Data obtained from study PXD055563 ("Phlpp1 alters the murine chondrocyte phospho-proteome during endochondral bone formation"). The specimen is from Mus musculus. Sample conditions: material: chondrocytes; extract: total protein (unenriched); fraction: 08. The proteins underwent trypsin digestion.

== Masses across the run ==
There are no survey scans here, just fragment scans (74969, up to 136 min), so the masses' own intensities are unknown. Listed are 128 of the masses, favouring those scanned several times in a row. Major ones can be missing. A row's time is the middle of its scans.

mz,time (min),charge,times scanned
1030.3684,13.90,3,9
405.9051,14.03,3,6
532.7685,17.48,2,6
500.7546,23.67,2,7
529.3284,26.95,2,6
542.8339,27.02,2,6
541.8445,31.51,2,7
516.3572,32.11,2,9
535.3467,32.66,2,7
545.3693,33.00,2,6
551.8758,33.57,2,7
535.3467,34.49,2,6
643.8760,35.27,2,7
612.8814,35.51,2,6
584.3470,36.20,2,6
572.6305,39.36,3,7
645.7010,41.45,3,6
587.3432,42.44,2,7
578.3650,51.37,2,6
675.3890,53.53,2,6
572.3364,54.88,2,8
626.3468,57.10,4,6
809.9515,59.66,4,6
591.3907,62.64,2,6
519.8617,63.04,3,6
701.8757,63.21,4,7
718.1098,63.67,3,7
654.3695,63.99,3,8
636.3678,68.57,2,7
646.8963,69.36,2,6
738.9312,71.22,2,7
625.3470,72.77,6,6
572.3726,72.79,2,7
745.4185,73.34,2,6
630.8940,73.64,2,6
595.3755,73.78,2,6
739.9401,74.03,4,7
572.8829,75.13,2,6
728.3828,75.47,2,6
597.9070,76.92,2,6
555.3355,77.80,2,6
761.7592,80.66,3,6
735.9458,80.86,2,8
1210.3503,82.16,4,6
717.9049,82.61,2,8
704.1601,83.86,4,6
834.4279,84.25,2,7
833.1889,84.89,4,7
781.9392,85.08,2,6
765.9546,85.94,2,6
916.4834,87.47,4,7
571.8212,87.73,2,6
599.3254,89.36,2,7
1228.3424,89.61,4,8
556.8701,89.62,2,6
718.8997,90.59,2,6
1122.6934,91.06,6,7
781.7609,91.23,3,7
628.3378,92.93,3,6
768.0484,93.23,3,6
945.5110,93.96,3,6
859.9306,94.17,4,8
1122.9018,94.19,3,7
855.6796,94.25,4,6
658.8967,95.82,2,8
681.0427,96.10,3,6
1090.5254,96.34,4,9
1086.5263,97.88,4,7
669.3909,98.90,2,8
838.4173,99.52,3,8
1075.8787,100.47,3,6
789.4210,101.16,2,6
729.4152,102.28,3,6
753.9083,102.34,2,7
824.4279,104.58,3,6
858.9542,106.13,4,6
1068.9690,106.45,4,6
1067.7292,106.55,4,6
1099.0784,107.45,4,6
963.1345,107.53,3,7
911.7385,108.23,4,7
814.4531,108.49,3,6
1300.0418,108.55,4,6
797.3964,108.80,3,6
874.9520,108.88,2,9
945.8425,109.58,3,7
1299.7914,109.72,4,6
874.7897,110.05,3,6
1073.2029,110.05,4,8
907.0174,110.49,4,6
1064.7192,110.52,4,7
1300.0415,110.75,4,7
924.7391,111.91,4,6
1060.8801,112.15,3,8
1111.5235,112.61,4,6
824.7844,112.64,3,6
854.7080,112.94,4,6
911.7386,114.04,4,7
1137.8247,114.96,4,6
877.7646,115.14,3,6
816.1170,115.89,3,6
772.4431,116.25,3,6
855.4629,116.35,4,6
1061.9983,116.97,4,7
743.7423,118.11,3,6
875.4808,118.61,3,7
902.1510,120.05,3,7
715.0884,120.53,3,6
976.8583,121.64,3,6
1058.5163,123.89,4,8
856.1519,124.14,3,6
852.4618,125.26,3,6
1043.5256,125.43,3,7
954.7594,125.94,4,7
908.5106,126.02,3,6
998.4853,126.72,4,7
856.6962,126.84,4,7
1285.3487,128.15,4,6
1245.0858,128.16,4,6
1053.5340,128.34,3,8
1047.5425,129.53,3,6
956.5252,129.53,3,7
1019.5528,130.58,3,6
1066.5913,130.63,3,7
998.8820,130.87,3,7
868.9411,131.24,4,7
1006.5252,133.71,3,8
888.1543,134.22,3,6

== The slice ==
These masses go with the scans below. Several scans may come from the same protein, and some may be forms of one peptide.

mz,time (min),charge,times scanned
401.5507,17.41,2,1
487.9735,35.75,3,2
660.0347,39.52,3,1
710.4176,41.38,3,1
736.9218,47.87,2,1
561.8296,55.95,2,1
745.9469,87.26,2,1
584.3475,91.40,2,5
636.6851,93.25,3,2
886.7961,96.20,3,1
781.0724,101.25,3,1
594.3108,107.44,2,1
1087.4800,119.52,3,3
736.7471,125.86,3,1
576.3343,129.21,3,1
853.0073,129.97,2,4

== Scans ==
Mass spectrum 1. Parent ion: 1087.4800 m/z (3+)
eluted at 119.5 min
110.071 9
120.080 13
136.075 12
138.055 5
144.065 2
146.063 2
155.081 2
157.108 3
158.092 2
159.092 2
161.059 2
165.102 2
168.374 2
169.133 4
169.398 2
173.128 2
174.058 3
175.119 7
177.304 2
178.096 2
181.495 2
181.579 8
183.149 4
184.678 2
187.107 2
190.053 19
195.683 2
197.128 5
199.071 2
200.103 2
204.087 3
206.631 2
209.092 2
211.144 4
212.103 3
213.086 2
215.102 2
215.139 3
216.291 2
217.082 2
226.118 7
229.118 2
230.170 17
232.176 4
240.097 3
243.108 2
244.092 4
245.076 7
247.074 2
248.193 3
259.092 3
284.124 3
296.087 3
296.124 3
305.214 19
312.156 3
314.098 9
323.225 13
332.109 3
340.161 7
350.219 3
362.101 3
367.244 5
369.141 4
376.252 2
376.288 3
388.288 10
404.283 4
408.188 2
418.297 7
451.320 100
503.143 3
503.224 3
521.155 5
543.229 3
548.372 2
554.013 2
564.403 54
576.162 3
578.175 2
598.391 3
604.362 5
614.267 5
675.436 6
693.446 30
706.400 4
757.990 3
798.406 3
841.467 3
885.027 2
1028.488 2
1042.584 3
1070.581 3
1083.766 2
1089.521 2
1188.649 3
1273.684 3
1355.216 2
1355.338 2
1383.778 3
Fragment matches: nothing assigned
Shortlist: no peptide assigned

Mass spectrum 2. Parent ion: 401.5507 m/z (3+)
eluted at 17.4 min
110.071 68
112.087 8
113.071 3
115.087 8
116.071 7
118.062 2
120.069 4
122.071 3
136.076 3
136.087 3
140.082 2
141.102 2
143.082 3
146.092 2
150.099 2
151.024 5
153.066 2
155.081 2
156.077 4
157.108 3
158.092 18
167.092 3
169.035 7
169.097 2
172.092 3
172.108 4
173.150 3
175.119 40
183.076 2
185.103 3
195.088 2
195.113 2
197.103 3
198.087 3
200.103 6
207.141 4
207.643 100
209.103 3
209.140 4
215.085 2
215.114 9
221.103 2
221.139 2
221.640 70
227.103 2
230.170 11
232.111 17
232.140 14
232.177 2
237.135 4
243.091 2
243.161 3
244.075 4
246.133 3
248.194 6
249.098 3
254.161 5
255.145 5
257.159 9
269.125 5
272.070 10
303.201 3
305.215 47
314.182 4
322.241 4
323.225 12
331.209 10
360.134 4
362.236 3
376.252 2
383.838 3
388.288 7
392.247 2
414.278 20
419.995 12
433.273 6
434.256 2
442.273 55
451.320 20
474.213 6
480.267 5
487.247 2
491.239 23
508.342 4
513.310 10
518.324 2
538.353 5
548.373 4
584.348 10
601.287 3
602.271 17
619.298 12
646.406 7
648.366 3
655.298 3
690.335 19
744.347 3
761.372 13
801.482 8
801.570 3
Fragment matches: 110.071 (immonium H), 112.087 (immonium R-NH3), 115.087 (internal AA-CO), 143.082 (internal AA), 157.108 (y1-H2O), 158.092 (y1-NH3), 172.108 (internal AQ-CO), 175.119 (y1), 200.103 (internal AQ), 215.114 (y2-NH3), 221.640 (b1++), 232.140 (y2), 257.159 (b2++), 305.215 (tag ion), 314.182 (y3-NH3), 331.209 (y3), 360.134 (internal AQC[Carbamidomethyl]), 414.278 (a1), 442.273 (b1), 474.213 (y4-NH3), 491.239 (y4), 513.310 (b2), 584.348 (b3), 602.271 (y5-NH3), 619.298 (y5), 690.335 (y6), 744.347 (y7-NH3), 761.372 (y7)
Shortlist: {"[TMTpro]-HAAQC[Carbamidomethyl]VGR": 0.99}

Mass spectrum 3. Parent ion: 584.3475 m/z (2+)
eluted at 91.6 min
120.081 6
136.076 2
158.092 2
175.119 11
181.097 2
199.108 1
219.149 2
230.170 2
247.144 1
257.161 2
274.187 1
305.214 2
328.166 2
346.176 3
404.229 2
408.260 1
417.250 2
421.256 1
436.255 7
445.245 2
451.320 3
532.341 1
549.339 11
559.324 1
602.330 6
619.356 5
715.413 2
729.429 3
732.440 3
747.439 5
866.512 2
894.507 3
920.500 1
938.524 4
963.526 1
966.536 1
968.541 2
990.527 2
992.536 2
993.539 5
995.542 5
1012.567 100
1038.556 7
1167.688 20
Fragment matches: 120.081 (immonium F), 158.092 (y1-NH3), 175.119 (y1), 257.161 (y2-NH3), 274.187 (y2), 305.214 (tag ion), 328.166 (internal PTF-H2O), 346.176 (internal PTF), 404.229 (y3-NH3), 408.260 (a1), 421.256 (y3), 436.255 (b1), 445.245 (internal PTFV), 549.339 (b2), 602.330 (y5-NH3), 619.356 (y5), 715.413 (y6-NH3), 729.429 (b4-H2O), 732.440 (y6), 747.439 (b4), 866.512 (a5), 894.507 (b5), 1167.688 (precursor)
Shortlist: {"[TMTpro]-MLPTFVR": 0.99}

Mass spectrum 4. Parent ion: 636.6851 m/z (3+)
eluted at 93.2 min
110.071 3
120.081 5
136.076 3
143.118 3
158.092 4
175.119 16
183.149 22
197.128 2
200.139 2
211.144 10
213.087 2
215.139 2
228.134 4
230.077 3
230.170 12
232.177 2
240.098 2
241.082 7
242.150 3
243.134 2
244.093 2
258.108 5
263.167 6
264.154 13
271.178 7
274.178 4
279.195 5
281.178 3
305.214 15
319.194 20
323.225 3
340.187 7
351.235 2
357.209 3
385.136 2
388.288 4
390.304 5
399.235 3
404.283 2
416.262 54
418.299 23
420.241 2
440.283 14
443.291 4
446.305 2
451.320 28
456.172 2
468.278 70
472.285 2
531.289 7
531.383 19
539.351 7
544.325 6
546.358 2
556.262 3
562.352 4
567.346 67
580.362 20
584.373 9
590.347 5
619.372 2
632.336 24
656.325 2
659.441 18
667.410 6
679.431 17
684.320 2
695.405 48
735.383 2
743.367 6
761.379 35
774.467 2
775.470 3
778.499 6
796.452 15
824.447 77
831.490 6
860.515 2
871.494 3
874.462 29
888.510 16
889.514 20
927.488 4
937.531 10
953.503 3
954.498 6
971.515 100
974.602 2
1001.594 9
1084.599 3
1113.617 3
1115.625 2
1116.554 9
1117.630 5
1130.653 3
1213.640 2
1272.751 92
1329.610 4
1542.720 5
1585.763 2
Fragment matches: 136.076 (immonium Y), 158.092 (y1-NH3), 175.119 (y1), 183.149 (internal LP-CO), 200.139 (internal VQ-CO), 211.144 (internal LP), 215.139 (internal EL-CO), 228.134 (internal VQ), 240.098 (internal QE-H2O), 242.150 (internal GAL), 243.134 (internal EL), 244.093 (internal DGA), 258.108 (internal QE), 271.178 (y2-NH3), 305.214 (tag ion), 340.187 (internal ELP), 399.235 (y4-NH3), 416.262 (y4), 440.283 (a1), 468.278 (b1), 531.289 (y5), 539.351 (a2), 556.262 (internal PLETD), 567.346 (b2), 632.336 (y6), 667.410 (a3), 695.405 (b3), 743.367 (y7-H2O), 761.379 (y7), 796.452 (a4), 824.447 (b4), 874.462 (y8), 937.531 (b5), 953.503 (y9-H2O), 954.498 (y9-NH3), 971.515 (y9), 1084.599 (y10), 1213.640 (y11)
Shortlist: {"[TMTpro]-YVQELPLETDGALR": 0.99}

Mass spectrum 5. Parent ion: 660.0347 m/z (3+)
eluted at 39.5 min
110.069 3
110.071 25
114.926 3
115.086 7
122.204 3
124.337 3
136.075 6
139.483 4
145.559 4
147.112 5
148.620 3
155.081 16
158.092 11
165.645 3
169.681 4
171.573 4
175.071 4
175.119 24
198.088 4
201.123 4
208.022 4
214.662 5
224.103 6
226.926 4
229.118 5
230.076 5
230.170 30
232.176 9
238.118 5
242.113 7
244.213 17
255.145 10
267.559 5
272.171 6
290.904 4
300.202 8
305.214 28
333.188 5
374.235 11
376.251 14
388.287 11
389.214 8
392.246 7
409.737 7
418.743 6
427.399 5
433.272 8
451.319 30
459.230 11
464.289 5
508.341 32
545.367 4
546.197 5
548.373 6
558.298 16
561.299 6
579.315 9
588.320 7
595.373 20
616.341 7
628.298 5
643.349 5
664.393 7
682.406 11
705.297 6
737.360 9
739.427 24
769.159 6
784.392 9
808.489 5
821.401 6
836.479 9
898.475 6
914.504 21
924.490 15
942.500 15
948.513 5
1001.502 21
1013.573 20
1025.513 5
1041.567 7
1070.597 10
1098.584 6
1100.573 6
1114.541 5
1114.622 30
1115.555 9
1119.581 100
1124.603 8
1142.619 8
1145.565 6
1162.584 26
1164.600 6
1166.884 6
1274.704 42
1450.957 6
Fragment matches: 175.071 (b2), 224.103 (internal PGS-H2O), 242.113 (internal PGS), 305.214 (tag ion), 409.737 (y6-H2O++), 418.743 (y6++), 451.319 (y1), 508.341 (y2), 558.298 (b5), 595.373 (y3), 664.393 (y4-H2O), 682.406 (y4), 739.427 (y5), 836.479 (y6), 914.504 (a9), 924.490 (b9-H2O), 942.500 (b9), 1013.573 (a10), 1041.567 (b10), 1114.622 (a11), 1124.603 (b11-H2O), 1142.619 (b11)
Shortlist: {"SSQVRPVSTVTPGSSGK[TMTpro]": 0.99}

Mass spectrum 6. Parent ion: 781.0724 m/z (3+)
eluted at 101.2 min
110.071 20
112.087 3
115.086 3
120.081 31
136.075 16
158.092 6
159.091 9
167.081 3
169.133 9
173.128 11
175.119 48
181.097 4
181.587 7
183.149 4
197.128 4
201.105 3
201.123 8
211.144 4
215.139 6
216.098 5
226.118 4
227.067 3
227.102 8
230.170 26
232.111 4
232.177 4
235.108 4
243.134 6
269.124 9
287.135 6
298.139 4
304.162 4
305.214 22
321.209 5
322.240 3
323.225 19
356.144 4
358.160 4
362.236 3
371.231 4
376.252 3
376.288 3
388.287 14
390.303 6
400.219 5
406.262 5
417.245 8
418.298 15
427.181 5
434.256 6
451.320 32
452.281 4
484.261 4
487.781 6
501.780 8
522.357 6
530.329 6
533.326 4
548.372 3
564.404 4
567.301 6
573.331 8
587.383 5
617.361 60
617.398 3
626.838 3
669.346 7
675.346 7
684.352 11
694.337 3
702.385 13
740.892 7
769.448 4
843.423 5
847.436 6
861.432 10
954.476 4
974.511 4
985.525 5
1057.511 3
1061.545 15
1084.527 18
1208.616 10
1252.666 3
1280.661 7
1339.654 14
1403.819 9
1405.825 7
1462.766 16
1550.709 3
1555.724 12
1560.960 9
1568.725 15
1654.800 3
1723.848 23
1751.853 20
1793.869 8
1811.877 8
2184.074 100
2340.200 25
Fragment matches: 112.087 (immonium R-NH3), 120.081 (immonium F), 158.092 (y1-NH3), 175.119 (y1), 287.135 (y2-NH3), 304.162 (y2), 305.214 (tag ion), 358.160 (internal LED), 400.219 (y3-NH3), 406.262 (a1), 417.245 (y3), 434.256 (b1), 501.780 (b6++), 530.329 (y4), 567.301 (b7++), 573.331 (b2-NH3), 617.361 (y5), 675.346 (b9-H2O++), 684.352 (b9++), 740.892 (b10++), 769.448 (b4-NH3), 843.423 (y7-H2O), 861.432 (y7), 954.476 (y16++), 974.511 (y8), 985.525 (b6-NH3), 1061.545 (y9), 1208.616 (y10), 1252.666 (a8), 1280.661 (b8), 1339.654 (y11), 1462.766 (b10-H2O), 1555.724 (y13), 1654.800 (y14), 1751.853 (y15), 1793.869 (b13-H2O), 1811.877 (b13)
Shortlist: {"[TMTpro]-ERPVSEMFSLEDSIIER": 0.99}

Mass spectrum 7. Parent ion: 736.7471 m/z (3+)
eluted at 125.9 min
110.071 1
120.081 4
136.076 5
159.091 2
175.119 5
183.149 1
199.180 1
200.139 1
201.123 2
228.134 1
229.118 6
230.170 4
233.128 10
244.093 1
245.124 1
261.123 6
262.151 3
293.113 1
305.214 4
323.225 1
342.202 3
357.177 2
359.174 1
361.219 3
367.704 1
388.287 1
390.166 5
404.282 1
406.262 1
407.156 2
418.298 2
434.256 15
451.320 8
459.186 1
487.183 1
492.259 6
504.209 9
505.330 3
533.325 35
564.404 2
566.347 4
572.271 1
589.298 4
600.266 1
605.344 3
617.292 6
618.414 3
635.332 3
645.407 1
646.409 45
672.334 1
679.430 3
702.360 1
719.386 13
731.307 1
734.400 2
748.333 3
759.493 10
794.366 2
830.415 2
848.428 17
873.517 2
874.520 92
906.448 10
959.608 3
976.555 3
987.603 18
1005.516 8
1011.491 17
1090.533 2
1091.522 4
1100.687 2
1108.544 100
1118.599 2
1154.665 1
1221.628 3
Fragment matches: 136.076 (immonium Y), 175.119 (y1), 200.139 (internal NI-CO), 201.123 (internal LD-CO), 228.134 (internal NI), 229.118 (internal LD), 233.128 (internal PY-CO), 244.093 (internal EN), 245.124 (y2-NH3), 261.123 (internal PY), 262.151 (y2), 293.113 (internal YE), 305.214 (tag ion), 342.202 (internal ILD), 357.177 (internal ENI), 359.174 (internal NIM), 361.219 (y3), 390.166 (internal PYE), 406.262 (a1), 407.156 (internal YEN), 434.256 (b1), 492.259 (y4), 504.209 (internal PYEN), 505.330 (a2), 533.325 (b2), 605.344 (y5), 617.292 (internal PYENI), 618.414 (a3), 646.409 (b3), 702.360 (y6-NH3), 719.386 (y6), 748.333 (internal PYENIM), 759.493 (b4), 830.415 (y7-H2O), 848.428 (y7), 874.520 (b5), 959.608 (a6), 987.603 (b6), 1011.491 (y8), 1090.533 (y9-H2O), 1091.522 (y9-NH3), 1100.687 (b7), 1108.544 (y9), 1221.628 (y10)
Shortlist: {"[TMTpro]-EVILDLIPYENIMVSR": 0.99}

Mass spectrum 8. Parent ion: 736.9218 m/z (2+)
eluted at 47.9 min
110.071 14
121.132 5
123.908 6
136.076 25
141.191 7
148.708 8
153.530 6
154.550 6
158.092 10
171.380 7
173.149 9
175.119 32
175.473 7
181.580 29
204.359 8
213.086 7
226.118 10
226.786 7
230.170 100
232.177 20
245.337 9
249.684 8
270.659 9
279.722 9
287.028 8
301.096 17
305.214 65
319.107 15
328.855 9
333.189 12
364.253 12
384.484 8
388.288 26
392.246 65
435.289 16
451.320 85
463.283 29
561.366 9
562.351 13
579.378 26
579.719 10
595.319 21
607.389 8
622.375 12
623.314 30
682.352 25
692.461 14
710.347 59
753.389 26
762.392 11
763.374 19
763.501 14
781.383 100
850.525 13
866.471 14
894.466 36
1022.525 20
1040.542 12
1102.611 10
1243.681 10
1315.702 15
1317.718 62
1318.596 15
Fragment matches: 301.096 (internal AC[Carbamidomethyl]S-H2O), 305.214 (tag ion), 319.107 (internal AC[Carbamidomethyl]S), 364.253 (a1), 392.246 (b1), 435.289 (a2), 451.320 (y1), 463.283 (b2), 561.366 (y2-H2O), 562.351 (y2-NH3), 579.378 (y2), 595.319 (a3), 623.314 (b3), 682.352 (a4), 692.461 (y3), 710.347 (b4), 753.389 (a5), 763.374 (b5-H2O), 763.501 (y4), 781.383 (b5), 850.525 (y5), 866.471 (a6), 894.466 (b6), 1022.525 (b7)
Shortlist: {"[TMTpro]-SAC[Carbamidomethyl]SAIQK[TMTpro]": 0.99}

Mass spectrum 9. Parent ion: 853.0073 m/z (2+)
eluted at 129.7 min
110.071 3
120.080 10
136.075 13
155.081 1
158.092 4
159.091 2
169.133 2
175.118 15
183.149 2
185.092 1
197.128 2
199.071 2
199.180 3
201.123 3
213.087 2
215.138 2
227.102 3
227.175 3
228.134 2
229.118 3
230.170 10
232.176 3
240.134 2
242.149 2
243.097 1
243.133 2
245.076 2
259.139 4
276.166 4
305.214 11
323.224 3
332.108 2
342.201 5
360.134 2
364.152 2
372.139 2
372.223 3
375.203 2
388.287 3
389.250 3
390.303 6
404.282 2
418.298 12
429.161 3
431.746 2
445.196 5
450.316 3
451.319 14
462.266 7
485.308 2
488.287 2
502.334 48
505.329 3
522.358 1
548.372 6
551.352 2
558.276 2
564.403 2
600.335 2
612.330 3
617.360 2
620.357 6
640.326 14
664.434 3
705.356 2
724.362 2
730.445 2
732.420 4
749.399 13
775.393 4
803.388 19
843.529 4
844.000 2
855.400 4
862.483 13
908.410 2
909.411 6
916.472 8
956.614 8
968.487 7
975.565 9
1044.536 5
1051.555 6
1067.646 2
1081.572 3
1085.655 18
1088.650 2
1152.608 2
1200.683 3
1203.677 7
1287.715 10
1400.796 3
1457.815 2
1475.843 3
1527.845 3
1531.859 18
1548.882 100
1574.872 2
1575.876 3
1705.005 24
Fragment matches: 158.092 (y1-NH3), 175.118 (y1), 259.139 (y2-NH3), 276.166 (y2), 305.214 (tag ion), 332.108 (internal SDE), 342.201 (internal LID), 372.223 (y3-NH3), 389.250 (y3), 390.303 (a1), 418.298 (b1), 445.196 (internal SDEI), 485.308 (y4-NH3), 502.334 (y4), 505.329 (b2), 600.335 (y5-NH3), 617.360 (y5), 620.357 (b3), 730.445 (y6), 749.399 (b4), 843.529 (y7), 844.000 (precursor-H2O++), 862.483 (b5), 956.614 (y8), 975.565 (b6), 1067.646 (y9-H2O), 1085.655 (y9), 1088.650 (b7), 1200.683 (y10), 1203.677 (b8), 1287.715 (y11), 1705.005 (precursor)
Shortlist: {"[TMTpro]-LSDEILIDILTR": 0.99}

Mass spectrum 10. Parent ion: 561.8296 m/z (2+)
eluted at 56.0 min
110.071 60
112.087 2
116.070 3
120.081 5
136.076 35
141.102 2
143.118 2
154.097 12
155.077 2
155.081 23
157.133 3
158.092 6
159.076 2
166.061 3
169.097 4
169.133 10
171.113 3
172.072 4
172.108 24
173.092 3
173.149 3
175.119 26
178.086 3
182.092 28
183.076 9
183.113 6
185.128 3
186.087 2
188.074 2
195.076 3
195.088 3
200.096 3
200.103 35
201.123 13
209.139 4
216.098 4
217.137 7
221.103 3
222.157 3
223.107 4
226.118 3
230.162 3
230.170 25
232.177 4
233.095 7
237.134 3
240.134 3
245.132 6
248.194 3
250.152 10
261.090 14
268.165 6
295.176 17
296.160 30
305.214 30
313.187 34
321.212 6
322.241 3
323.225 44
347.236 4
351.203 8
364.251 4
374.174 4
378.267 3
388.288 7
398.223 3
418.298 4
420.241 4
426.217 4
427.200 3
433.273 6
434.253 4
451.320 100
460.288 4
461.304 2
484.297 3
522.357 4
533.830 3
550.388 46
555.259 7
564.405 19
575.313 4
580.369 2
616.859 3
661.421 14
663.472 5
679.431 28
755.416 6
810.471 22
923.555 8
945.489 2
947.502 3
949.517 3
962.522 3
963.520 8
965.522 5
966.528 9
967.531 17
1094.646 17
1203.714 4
Fragment matches: 172.108 (a2), 182.092 (b2-H2O), 183.076 (b2-NH3), 200.103 (b2), 295.176 (b3-H2O), 296.160 (b3-NH3), 305.214 (tag ion), 313.187 (b3), 374.174 (internal LME), 426.217 (b4-H2O), 427.200 (b4-NH3), 451.320 (y1), 550.388 (y2), 555.259 (b5-H2O), 661.421 (y3-H2O), 679.431 (y3), 810.471 (y4), 923.555 (y5)
Shortlist: {"QALMEVK[TMTpro]": 0.99}

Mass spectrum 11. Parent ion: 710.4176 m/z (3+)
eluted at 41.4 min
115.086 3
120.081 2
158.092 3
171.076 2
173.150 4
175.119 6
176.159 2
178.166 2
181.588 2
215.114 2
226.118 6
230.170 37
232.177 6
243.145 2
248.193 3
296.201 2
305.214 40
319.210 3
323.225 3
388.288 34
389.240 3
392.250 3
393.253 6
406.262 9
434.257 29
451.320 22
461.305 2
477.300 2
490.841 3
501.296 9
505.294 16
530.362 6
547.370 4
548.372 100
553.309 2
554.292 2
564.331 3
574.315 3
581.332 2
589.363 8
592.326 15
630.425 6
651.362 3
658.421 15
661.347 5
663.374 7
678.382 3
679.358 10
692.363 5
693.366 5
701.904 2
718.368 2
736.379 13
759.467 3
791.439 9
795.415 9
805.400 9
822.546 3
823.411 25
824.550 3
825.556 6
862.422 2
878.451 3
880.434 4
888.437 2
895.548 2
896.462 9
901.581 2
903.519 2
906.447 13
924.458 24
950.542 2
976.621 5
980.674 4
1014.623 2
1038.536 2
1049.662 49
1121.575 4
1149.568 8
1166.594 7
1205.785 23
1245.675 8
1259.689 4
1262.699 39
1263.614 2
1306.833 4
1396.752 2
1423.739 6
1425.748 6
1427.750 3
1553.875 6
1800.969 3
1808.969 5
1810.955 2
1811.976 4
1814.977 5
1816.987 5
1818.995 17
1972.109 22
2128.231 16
Fragment matches: 305.214 (tag ion), 406.262 (a1), 434.257 (b1), 451.320 (y1), 477.300 (a2), 490.841 (y3++), 505.294 (b2), 530.362 (y2-H2O), 548.372 (y2), 564.331 (a3), 574.315 (b3-H2O), 592.326 (b3), 651.362 (a4), 658.421 (internal PQK[TMTpro]), 661.347 (b4-H2O), 679.358 (b4), 718.368 (b5-H2O), 736.379 (b5), 759.467 (internal TPQK[TMTpro]), 791.439 (b10++), 795.415 (a6), 805.400 (b6-H2O), 823.411 (b6), 896.462 (a7), 906.447 (b7-H2O), 924.458 (b7), 980.674 (y3), 1121.575 (a9), 1149.568 (b9), 1205.785 (y5), 1306.833 (y6)
Shortlist: {"[TMTpro]-EASSGSTPQK[TMTpro]PK[TMTpro]": 0.99}

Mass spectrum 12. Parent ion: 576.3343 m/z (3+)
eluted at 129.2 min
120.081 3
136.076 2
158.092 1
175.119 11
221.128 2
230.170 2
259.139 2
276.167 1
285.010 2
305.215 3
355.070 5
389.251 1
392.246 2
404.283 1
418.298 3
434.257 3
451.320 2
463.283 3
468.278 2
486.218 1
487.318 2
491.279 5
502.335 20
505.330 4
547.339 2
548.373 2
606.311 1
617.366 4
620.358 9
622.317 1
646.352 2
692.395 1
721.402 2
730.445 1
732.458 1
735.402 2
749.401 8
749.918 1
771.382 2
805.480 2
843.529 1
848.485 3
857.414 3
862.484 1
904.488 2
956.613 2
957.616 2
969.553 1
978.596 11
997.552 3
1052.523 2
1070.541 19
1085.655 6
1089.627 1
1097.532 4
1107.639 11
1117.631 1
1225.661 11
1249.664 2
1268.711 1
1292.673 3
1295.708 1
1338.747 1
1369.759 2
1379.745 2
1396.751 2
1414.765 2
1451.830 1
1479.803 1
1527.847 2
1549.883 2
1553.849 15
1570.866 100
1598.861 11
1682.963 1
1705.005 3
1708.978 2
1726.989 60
Compared with scan 9, the neutral mass is about 21.98 Da heavier. Recurring here: that scan's y1, y2, y3, y4, y5, y6, y7 and y8. Moved by the same mass: scan 9's b4 to 771.382, b6 to 997.552, b8 to 1225.661, y9 to 1107.639.
Fragment matches: 158.092 (y1-NH3), 175.119 (y1), 259.139 (y2-NH3), 276.167 (y2), 305.215 (tag ion), 389.251 (y3), 418.298 (b1), 487.318 (b2-H2O), 502.335 (y4), 505.330 (b2), 617.366 (y5), 620.358 (b3), 646.352 (y11-H2O++), 730.445 (y6), 771.382 (b4), 843.529 (y7), 956.613 (y8), 957.616 (y8 iso1), 969.553 (a6), 997.552 (b6), 1089.627 (y9-H2O), 1107.639 (y9), 1225.661 (b8), 1292.673 (y11-NH3), 1338.747 (b9), 1451.830 (b10), 1726.989 (precursor)
Shortlist: {"[TMTpro]-LSDEILIDILTR and a sodium ion in place of a proton (+21.982 Da), position not fixed by the fragments": 0.90}

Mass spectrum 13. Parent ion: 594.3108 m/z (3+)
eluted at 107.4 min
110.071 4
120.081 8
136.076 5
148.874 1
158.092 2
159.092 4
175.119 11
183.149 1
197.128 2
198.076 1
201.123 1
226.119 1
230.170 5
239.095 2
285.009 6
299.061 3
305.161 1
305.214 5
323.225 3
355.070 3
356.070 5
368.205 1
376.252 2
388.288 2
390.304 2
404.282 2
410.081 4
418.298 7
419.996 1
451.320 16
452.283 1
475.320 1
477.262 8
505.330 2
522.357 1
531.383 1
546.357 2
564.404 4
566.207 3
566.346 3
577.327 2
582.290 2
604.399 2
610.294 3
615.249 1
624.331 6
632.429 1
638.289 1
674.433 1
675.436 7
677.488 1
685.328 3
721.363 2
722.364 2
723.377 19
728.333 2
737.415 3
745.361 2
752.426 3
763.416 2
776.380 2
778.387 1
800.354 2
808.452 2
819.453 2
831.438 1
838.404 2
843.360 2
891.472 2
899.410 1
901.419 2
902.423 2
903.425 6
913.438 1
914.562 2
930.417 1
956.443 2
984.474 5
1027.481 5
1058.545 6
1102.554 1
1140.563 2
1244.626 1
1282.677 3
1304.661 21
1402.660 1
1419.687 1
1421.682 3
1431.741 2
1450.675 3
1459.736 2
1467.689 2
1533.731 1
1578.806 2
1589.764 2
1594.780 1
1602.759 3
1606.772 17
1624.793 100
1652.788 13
Fragment matches: 120.081 (immonium F), 158.092 (y1-NH3), 175.119 (y1), 305.161 (y2-NH3), 305.214 (tag ion), 477.262 (b2), 610.294 (y6), 624.331 (b3), 723.377 (y7), 737.415 (b4), 808.452 (b5), 843.360 (y8-NH3), 956.443 (y9-NH3), 1027.481 (y10-NH3), 1058.545 (b7), 1140.563 (y11-NH3), 1304.661 (y12), 1402.660 (y13-NH3), 1419.687 (y13), 1431.741 (a12), 1459.736 (b12)
Shortlist: {"[TMTpro]-GDFIALDLGGSSFR with a sodium ion in place of a proton (+21.982 Da); the site is not settled": 0.90}

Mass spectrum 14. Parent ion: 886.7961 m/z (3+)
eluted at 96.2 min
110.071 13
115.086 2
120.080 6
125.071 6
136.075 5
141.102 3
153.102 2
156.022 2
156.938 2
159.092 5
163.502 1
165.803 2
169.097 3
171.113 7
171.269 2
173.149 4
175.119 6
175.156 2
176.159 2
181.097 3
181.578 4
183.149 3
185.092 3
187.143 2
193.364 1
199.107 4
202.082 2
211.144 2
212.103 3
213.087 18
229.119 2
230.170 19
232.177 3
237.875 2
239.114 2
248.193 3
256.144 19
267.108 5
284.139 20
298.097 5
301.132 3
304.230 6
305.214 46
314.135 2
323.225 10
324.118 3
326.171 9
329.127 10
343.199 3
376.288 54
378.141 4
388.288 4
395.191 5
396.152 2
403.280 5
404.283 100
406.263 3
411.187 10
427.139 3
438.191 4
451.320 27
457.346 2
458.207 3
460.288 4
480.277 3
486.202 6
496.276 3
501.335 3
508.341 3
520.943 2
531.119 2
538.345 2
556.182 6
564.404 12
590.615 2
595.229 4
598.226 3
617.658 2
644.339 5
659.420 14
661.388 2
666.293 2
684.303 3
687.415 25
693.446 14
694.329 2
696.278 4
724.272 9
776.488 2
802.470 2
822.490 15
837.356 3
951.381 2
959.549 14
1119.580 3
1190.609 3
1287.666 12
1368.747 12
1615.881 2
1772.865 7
Fragment matches: 110.071 (immonium H), 141.102 (internal PA-CO), 159.092 (immonium W), 169.097 (internal PA), 171.113 (internal PT-CO), 181.097 (internal PT-H2O), 185.092 (internal PD-CO), 199.107 (internal PT), 213.087 (internal PD), 229.119 (internal DL), 239.114 (internal HE-CO), 256.144 (internal PW-CO), 267.108 (internal HE), 284.139 (internal PW), 298.097 (internal C[Carbamidomethyl]H), 305.214 (tag ion), 314.135 (internal TPD), 326.171 (internal PDL), 329.127 (internal C[Carbamidomethyl]PA), 376.288 (a1), 378.141 (internal HEE-H2O), 396.152 (internal HEE), 404.283 (b1), 411.187 (internal PTPD), 427.139 (internal C[Carbamidomethyl]HE), 451.320 (y1), 480.277 (y5++), 486.202 (internal PDLC[Carbamidomethyl]), 501.335 (b2), 556.182 (internal C[Carbamidomethyl]HEE), 564.404 (y2), 595.229 (internal PAC[Carbamidomethyl]HE), 644.339 (y8++), 659.420 (a3), 684.303 (internal PTPDLC[Carbamidomethyl]), 687.415 (b3), 693.446 (y3), 724.272 (internal PAC[Carbamidomethyl]HEE), 822.490 (y4), 959.549 (y5), 1119.580 (y6), 1190.609 (y7), 1287.666 (y8), 1772.865 (y12)
Shortlist: {"[TMTpro]-VPWPTPDLC[Carbamidomethyl]PAC[Carbamidomethyl]HEEIK[TMTpro] as its M+1 isotope": 0.99}

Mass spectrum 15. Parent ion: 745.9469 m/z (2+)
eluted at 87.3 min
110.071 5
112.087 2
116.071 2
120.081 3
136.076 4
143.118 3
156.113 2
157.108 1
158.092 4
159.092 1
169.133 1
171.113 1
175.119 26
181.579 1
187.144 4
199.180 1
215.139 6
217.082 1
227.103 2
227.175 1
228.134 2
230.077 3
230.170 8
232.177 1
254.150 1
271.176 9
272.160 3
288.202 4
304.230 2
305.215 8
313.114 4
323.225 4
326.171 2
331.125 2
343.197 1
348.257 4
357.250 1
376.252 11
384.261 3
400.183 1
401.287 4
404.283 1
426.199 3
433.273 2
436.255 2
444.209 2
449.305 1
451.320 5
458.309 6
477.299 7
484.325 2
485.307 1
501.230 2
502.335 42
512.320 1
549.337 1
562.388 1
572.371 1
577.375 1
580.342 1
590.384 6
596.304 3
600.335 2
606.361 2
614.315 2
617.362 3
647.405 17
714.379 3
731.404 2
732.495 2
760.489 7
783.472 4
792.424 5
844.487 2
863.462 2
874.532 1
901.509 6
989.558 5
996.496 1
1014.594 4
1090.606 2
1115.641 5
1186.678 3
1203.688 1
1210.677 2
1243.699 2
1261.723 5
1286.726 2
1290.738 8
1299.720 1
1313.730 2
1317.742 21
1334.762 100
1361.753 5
Fragment matches: 112.087 (immonium R-NH3), 143.118 (internal LG-CO), 157.108 (y1-H2O), 158.092 (y1-NH3), 171.113 (internal LG), 175.119 (y1), 187.144 (internal TL-CO), 199.180 (internal LI-CO), 215.139 (internal TL), 217.082 (internal DT), 227.175 (internal LI), 228.134 (internal IN), 230.077 (internal ND), 254.150 (internal TLG-H2O), 271.176 (y2-NH3), 272.160 (internal TLG), 288.202 (y2), 305.215 (tag ion), 313.114 (internal NDT-H2O), 331.125 (internal NDT), 348.257 (a1), 376.252 (b1), 384.261 (y3-NH3), 400.183 (internal GIND), 401.287 (y3), 444.209 (internal INDT), 449.305 (a2), 477.299 (b2), 484.325 (y4-H2O), 485.307 (y4-NH3), 502.335 (y4), 562.388 (a3), 572.371 (b3-H2O), 590.384 (b3), 600.335 (y5-NH3), 617.362 (y5), 647.405 (b4), 714.379 (y6-NH3), 731.404 (y6), 732.495 (a5), 760.489 (b5), 844.487 (y7), 874.532 (b6), 901.509 (y8), 989.558 (b7), 1014.594 (y9), 1090.606 (b8), 1115.641 (y10), 1203.688 (b9)
Shortlist: {"[TMTpro]-ATLGINDTLIR": 0.99}

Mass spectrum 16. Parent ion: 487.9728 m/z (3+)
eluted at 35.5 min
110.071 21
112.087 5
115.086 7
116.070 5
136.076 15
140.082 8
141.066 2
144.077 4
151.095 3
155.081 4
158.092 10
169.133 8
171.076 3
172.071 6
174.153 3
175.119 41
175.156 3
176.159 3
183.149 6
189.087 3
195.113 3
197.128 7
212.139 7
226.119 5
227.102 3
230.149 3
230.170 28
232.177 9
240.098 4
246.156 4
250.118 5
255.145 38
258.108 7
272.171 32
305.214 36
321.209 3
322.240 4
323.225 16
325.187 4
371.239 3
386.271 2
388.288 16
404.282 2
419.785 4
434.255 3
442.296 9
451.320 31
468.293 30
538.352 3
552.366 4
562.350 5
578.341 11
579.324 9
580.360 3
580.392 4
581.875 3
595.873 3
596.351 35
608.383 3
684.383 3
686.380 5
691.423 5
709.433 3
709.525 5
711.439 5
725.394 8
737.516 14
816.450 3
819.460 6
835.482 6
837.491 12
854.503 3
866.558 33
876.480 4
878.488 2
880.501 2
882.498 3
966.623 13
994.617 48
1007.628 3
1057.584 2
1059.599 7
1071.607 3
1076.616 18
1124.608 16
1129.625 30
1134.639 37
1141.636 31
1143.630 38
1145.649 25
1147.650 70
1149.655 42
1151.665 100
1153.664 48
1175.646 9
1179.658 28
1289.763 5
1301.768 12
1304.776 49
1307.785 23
Fragment matches: 112.087 (immonium R-NH3), 158.092 (y1-NH3), 175.119 (y1), 255.145 (y2-NH3), 272.171 (y2), 305.214 (tag ion), 325.187 (internal QPV), 371.239 (y3), 468.293 (y4), 579.324 (y5-NH3), 595.873 (b5++), 596.351 (y5), 709.525 (a1), 725.394 (y6), 737.516 (b1), 866.558 (b2), 966.623 (a3), 994.617 (b3)
Shortlist: {"[TMTpro]-K[TMTpro]EQPVPR": 0.99}

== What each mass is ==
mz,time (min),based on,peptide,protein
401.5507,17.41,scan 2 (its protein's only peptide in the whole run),[TMTpro]-HAAQC[Carbamidomethyl]VGR,Ercc2 (rests on one peptide)
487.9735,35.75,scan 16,[TMTpro]-K[TMTpro]EQPVPR,Tcof1
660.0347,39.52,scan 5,SSQVRPVSTVTPGSSGK[TMTpro],Tcof1
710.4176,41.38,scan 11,[TMTpro]-EASSGSTPQK[TMTpro]PK[TMTpro],Tcof1
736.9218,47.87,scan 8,[TMTpro]-SAC[Carbamidomethyl]SAIQK[TMTpro],Vwa5a
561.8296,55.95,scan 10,QALMEVK[TMTpro],Hk1
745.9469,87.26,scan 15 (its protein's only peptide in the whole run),[TMTpro]-ATLGINDTLIR,Cth (rests on one peptide)
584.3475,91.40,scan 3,[TMTpro]-MLPTFVR,Hk1 (or a close relative)
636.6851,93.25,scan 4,[TMTpro]-YVQELPLETDGALR,Vwa5a
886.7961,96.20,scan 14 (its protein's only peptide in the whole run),[TMTpro]-VPWPTPDLC[Carbamidomethyl]PAC[Carbamidomethyl]HEEIK[TMTpro] as its M+1 isotope,Qsox2 (rests on one peptide)
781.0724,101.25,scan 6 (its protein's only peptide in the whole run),[TMTpro]-ERPVSEMFSLEDSIIER,Ptpn14 (rests on one peptide)
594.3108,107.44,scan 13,"[TMTpro]-GDFIALDLGGSSFR, carrying a sodium ion in place of a proton (+21.982 Da) at an undetermined site",Hk1
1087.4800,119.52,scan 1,unlabelled,-
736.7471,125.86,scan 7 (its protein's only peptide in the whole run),[TMTpro]-EVILDLIPYENIMVSR,Qsox2 (rests on one peptide)
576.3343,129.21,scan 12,[TMTpro]-LSDEILIDILTR with a sodium ion in place of a proton (+21.982 Da) (unlocalised),Hk1
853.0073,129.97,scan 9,[TMTpro]-LSDEILIDILTR,Hk1

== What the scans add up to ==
- Scans 3, 9, 10, 12 and 13: 4 peptides of Hexokinase-1 (Hk1, P17710). These scans cover residues 87-98, 119-125, 134-147 and 538-544 of its 974 residues. 1 of the peptides could also come from a close relative.
- Scans 4 and 8: 2 peptides of von Willebrand factor A domain-containing protein 5A (Vwa5a, Q99KC8). These scans cover residues 129-142 and 657-664 of its 793 residues.
- Scans 5, 11 and 16: 3 peptides of Treacle protein (Tcof1, O08784). These scans cover residues 443-459, 1108-1119 and 1205-1211 of its 1320 residues.
- Scans 7 and 14: 2 peptides of Sulfhydryl oxidase 2 (Qsox2, Q3TMX7). These scans cover residues 219-234 and 522-538 of its 692 residues.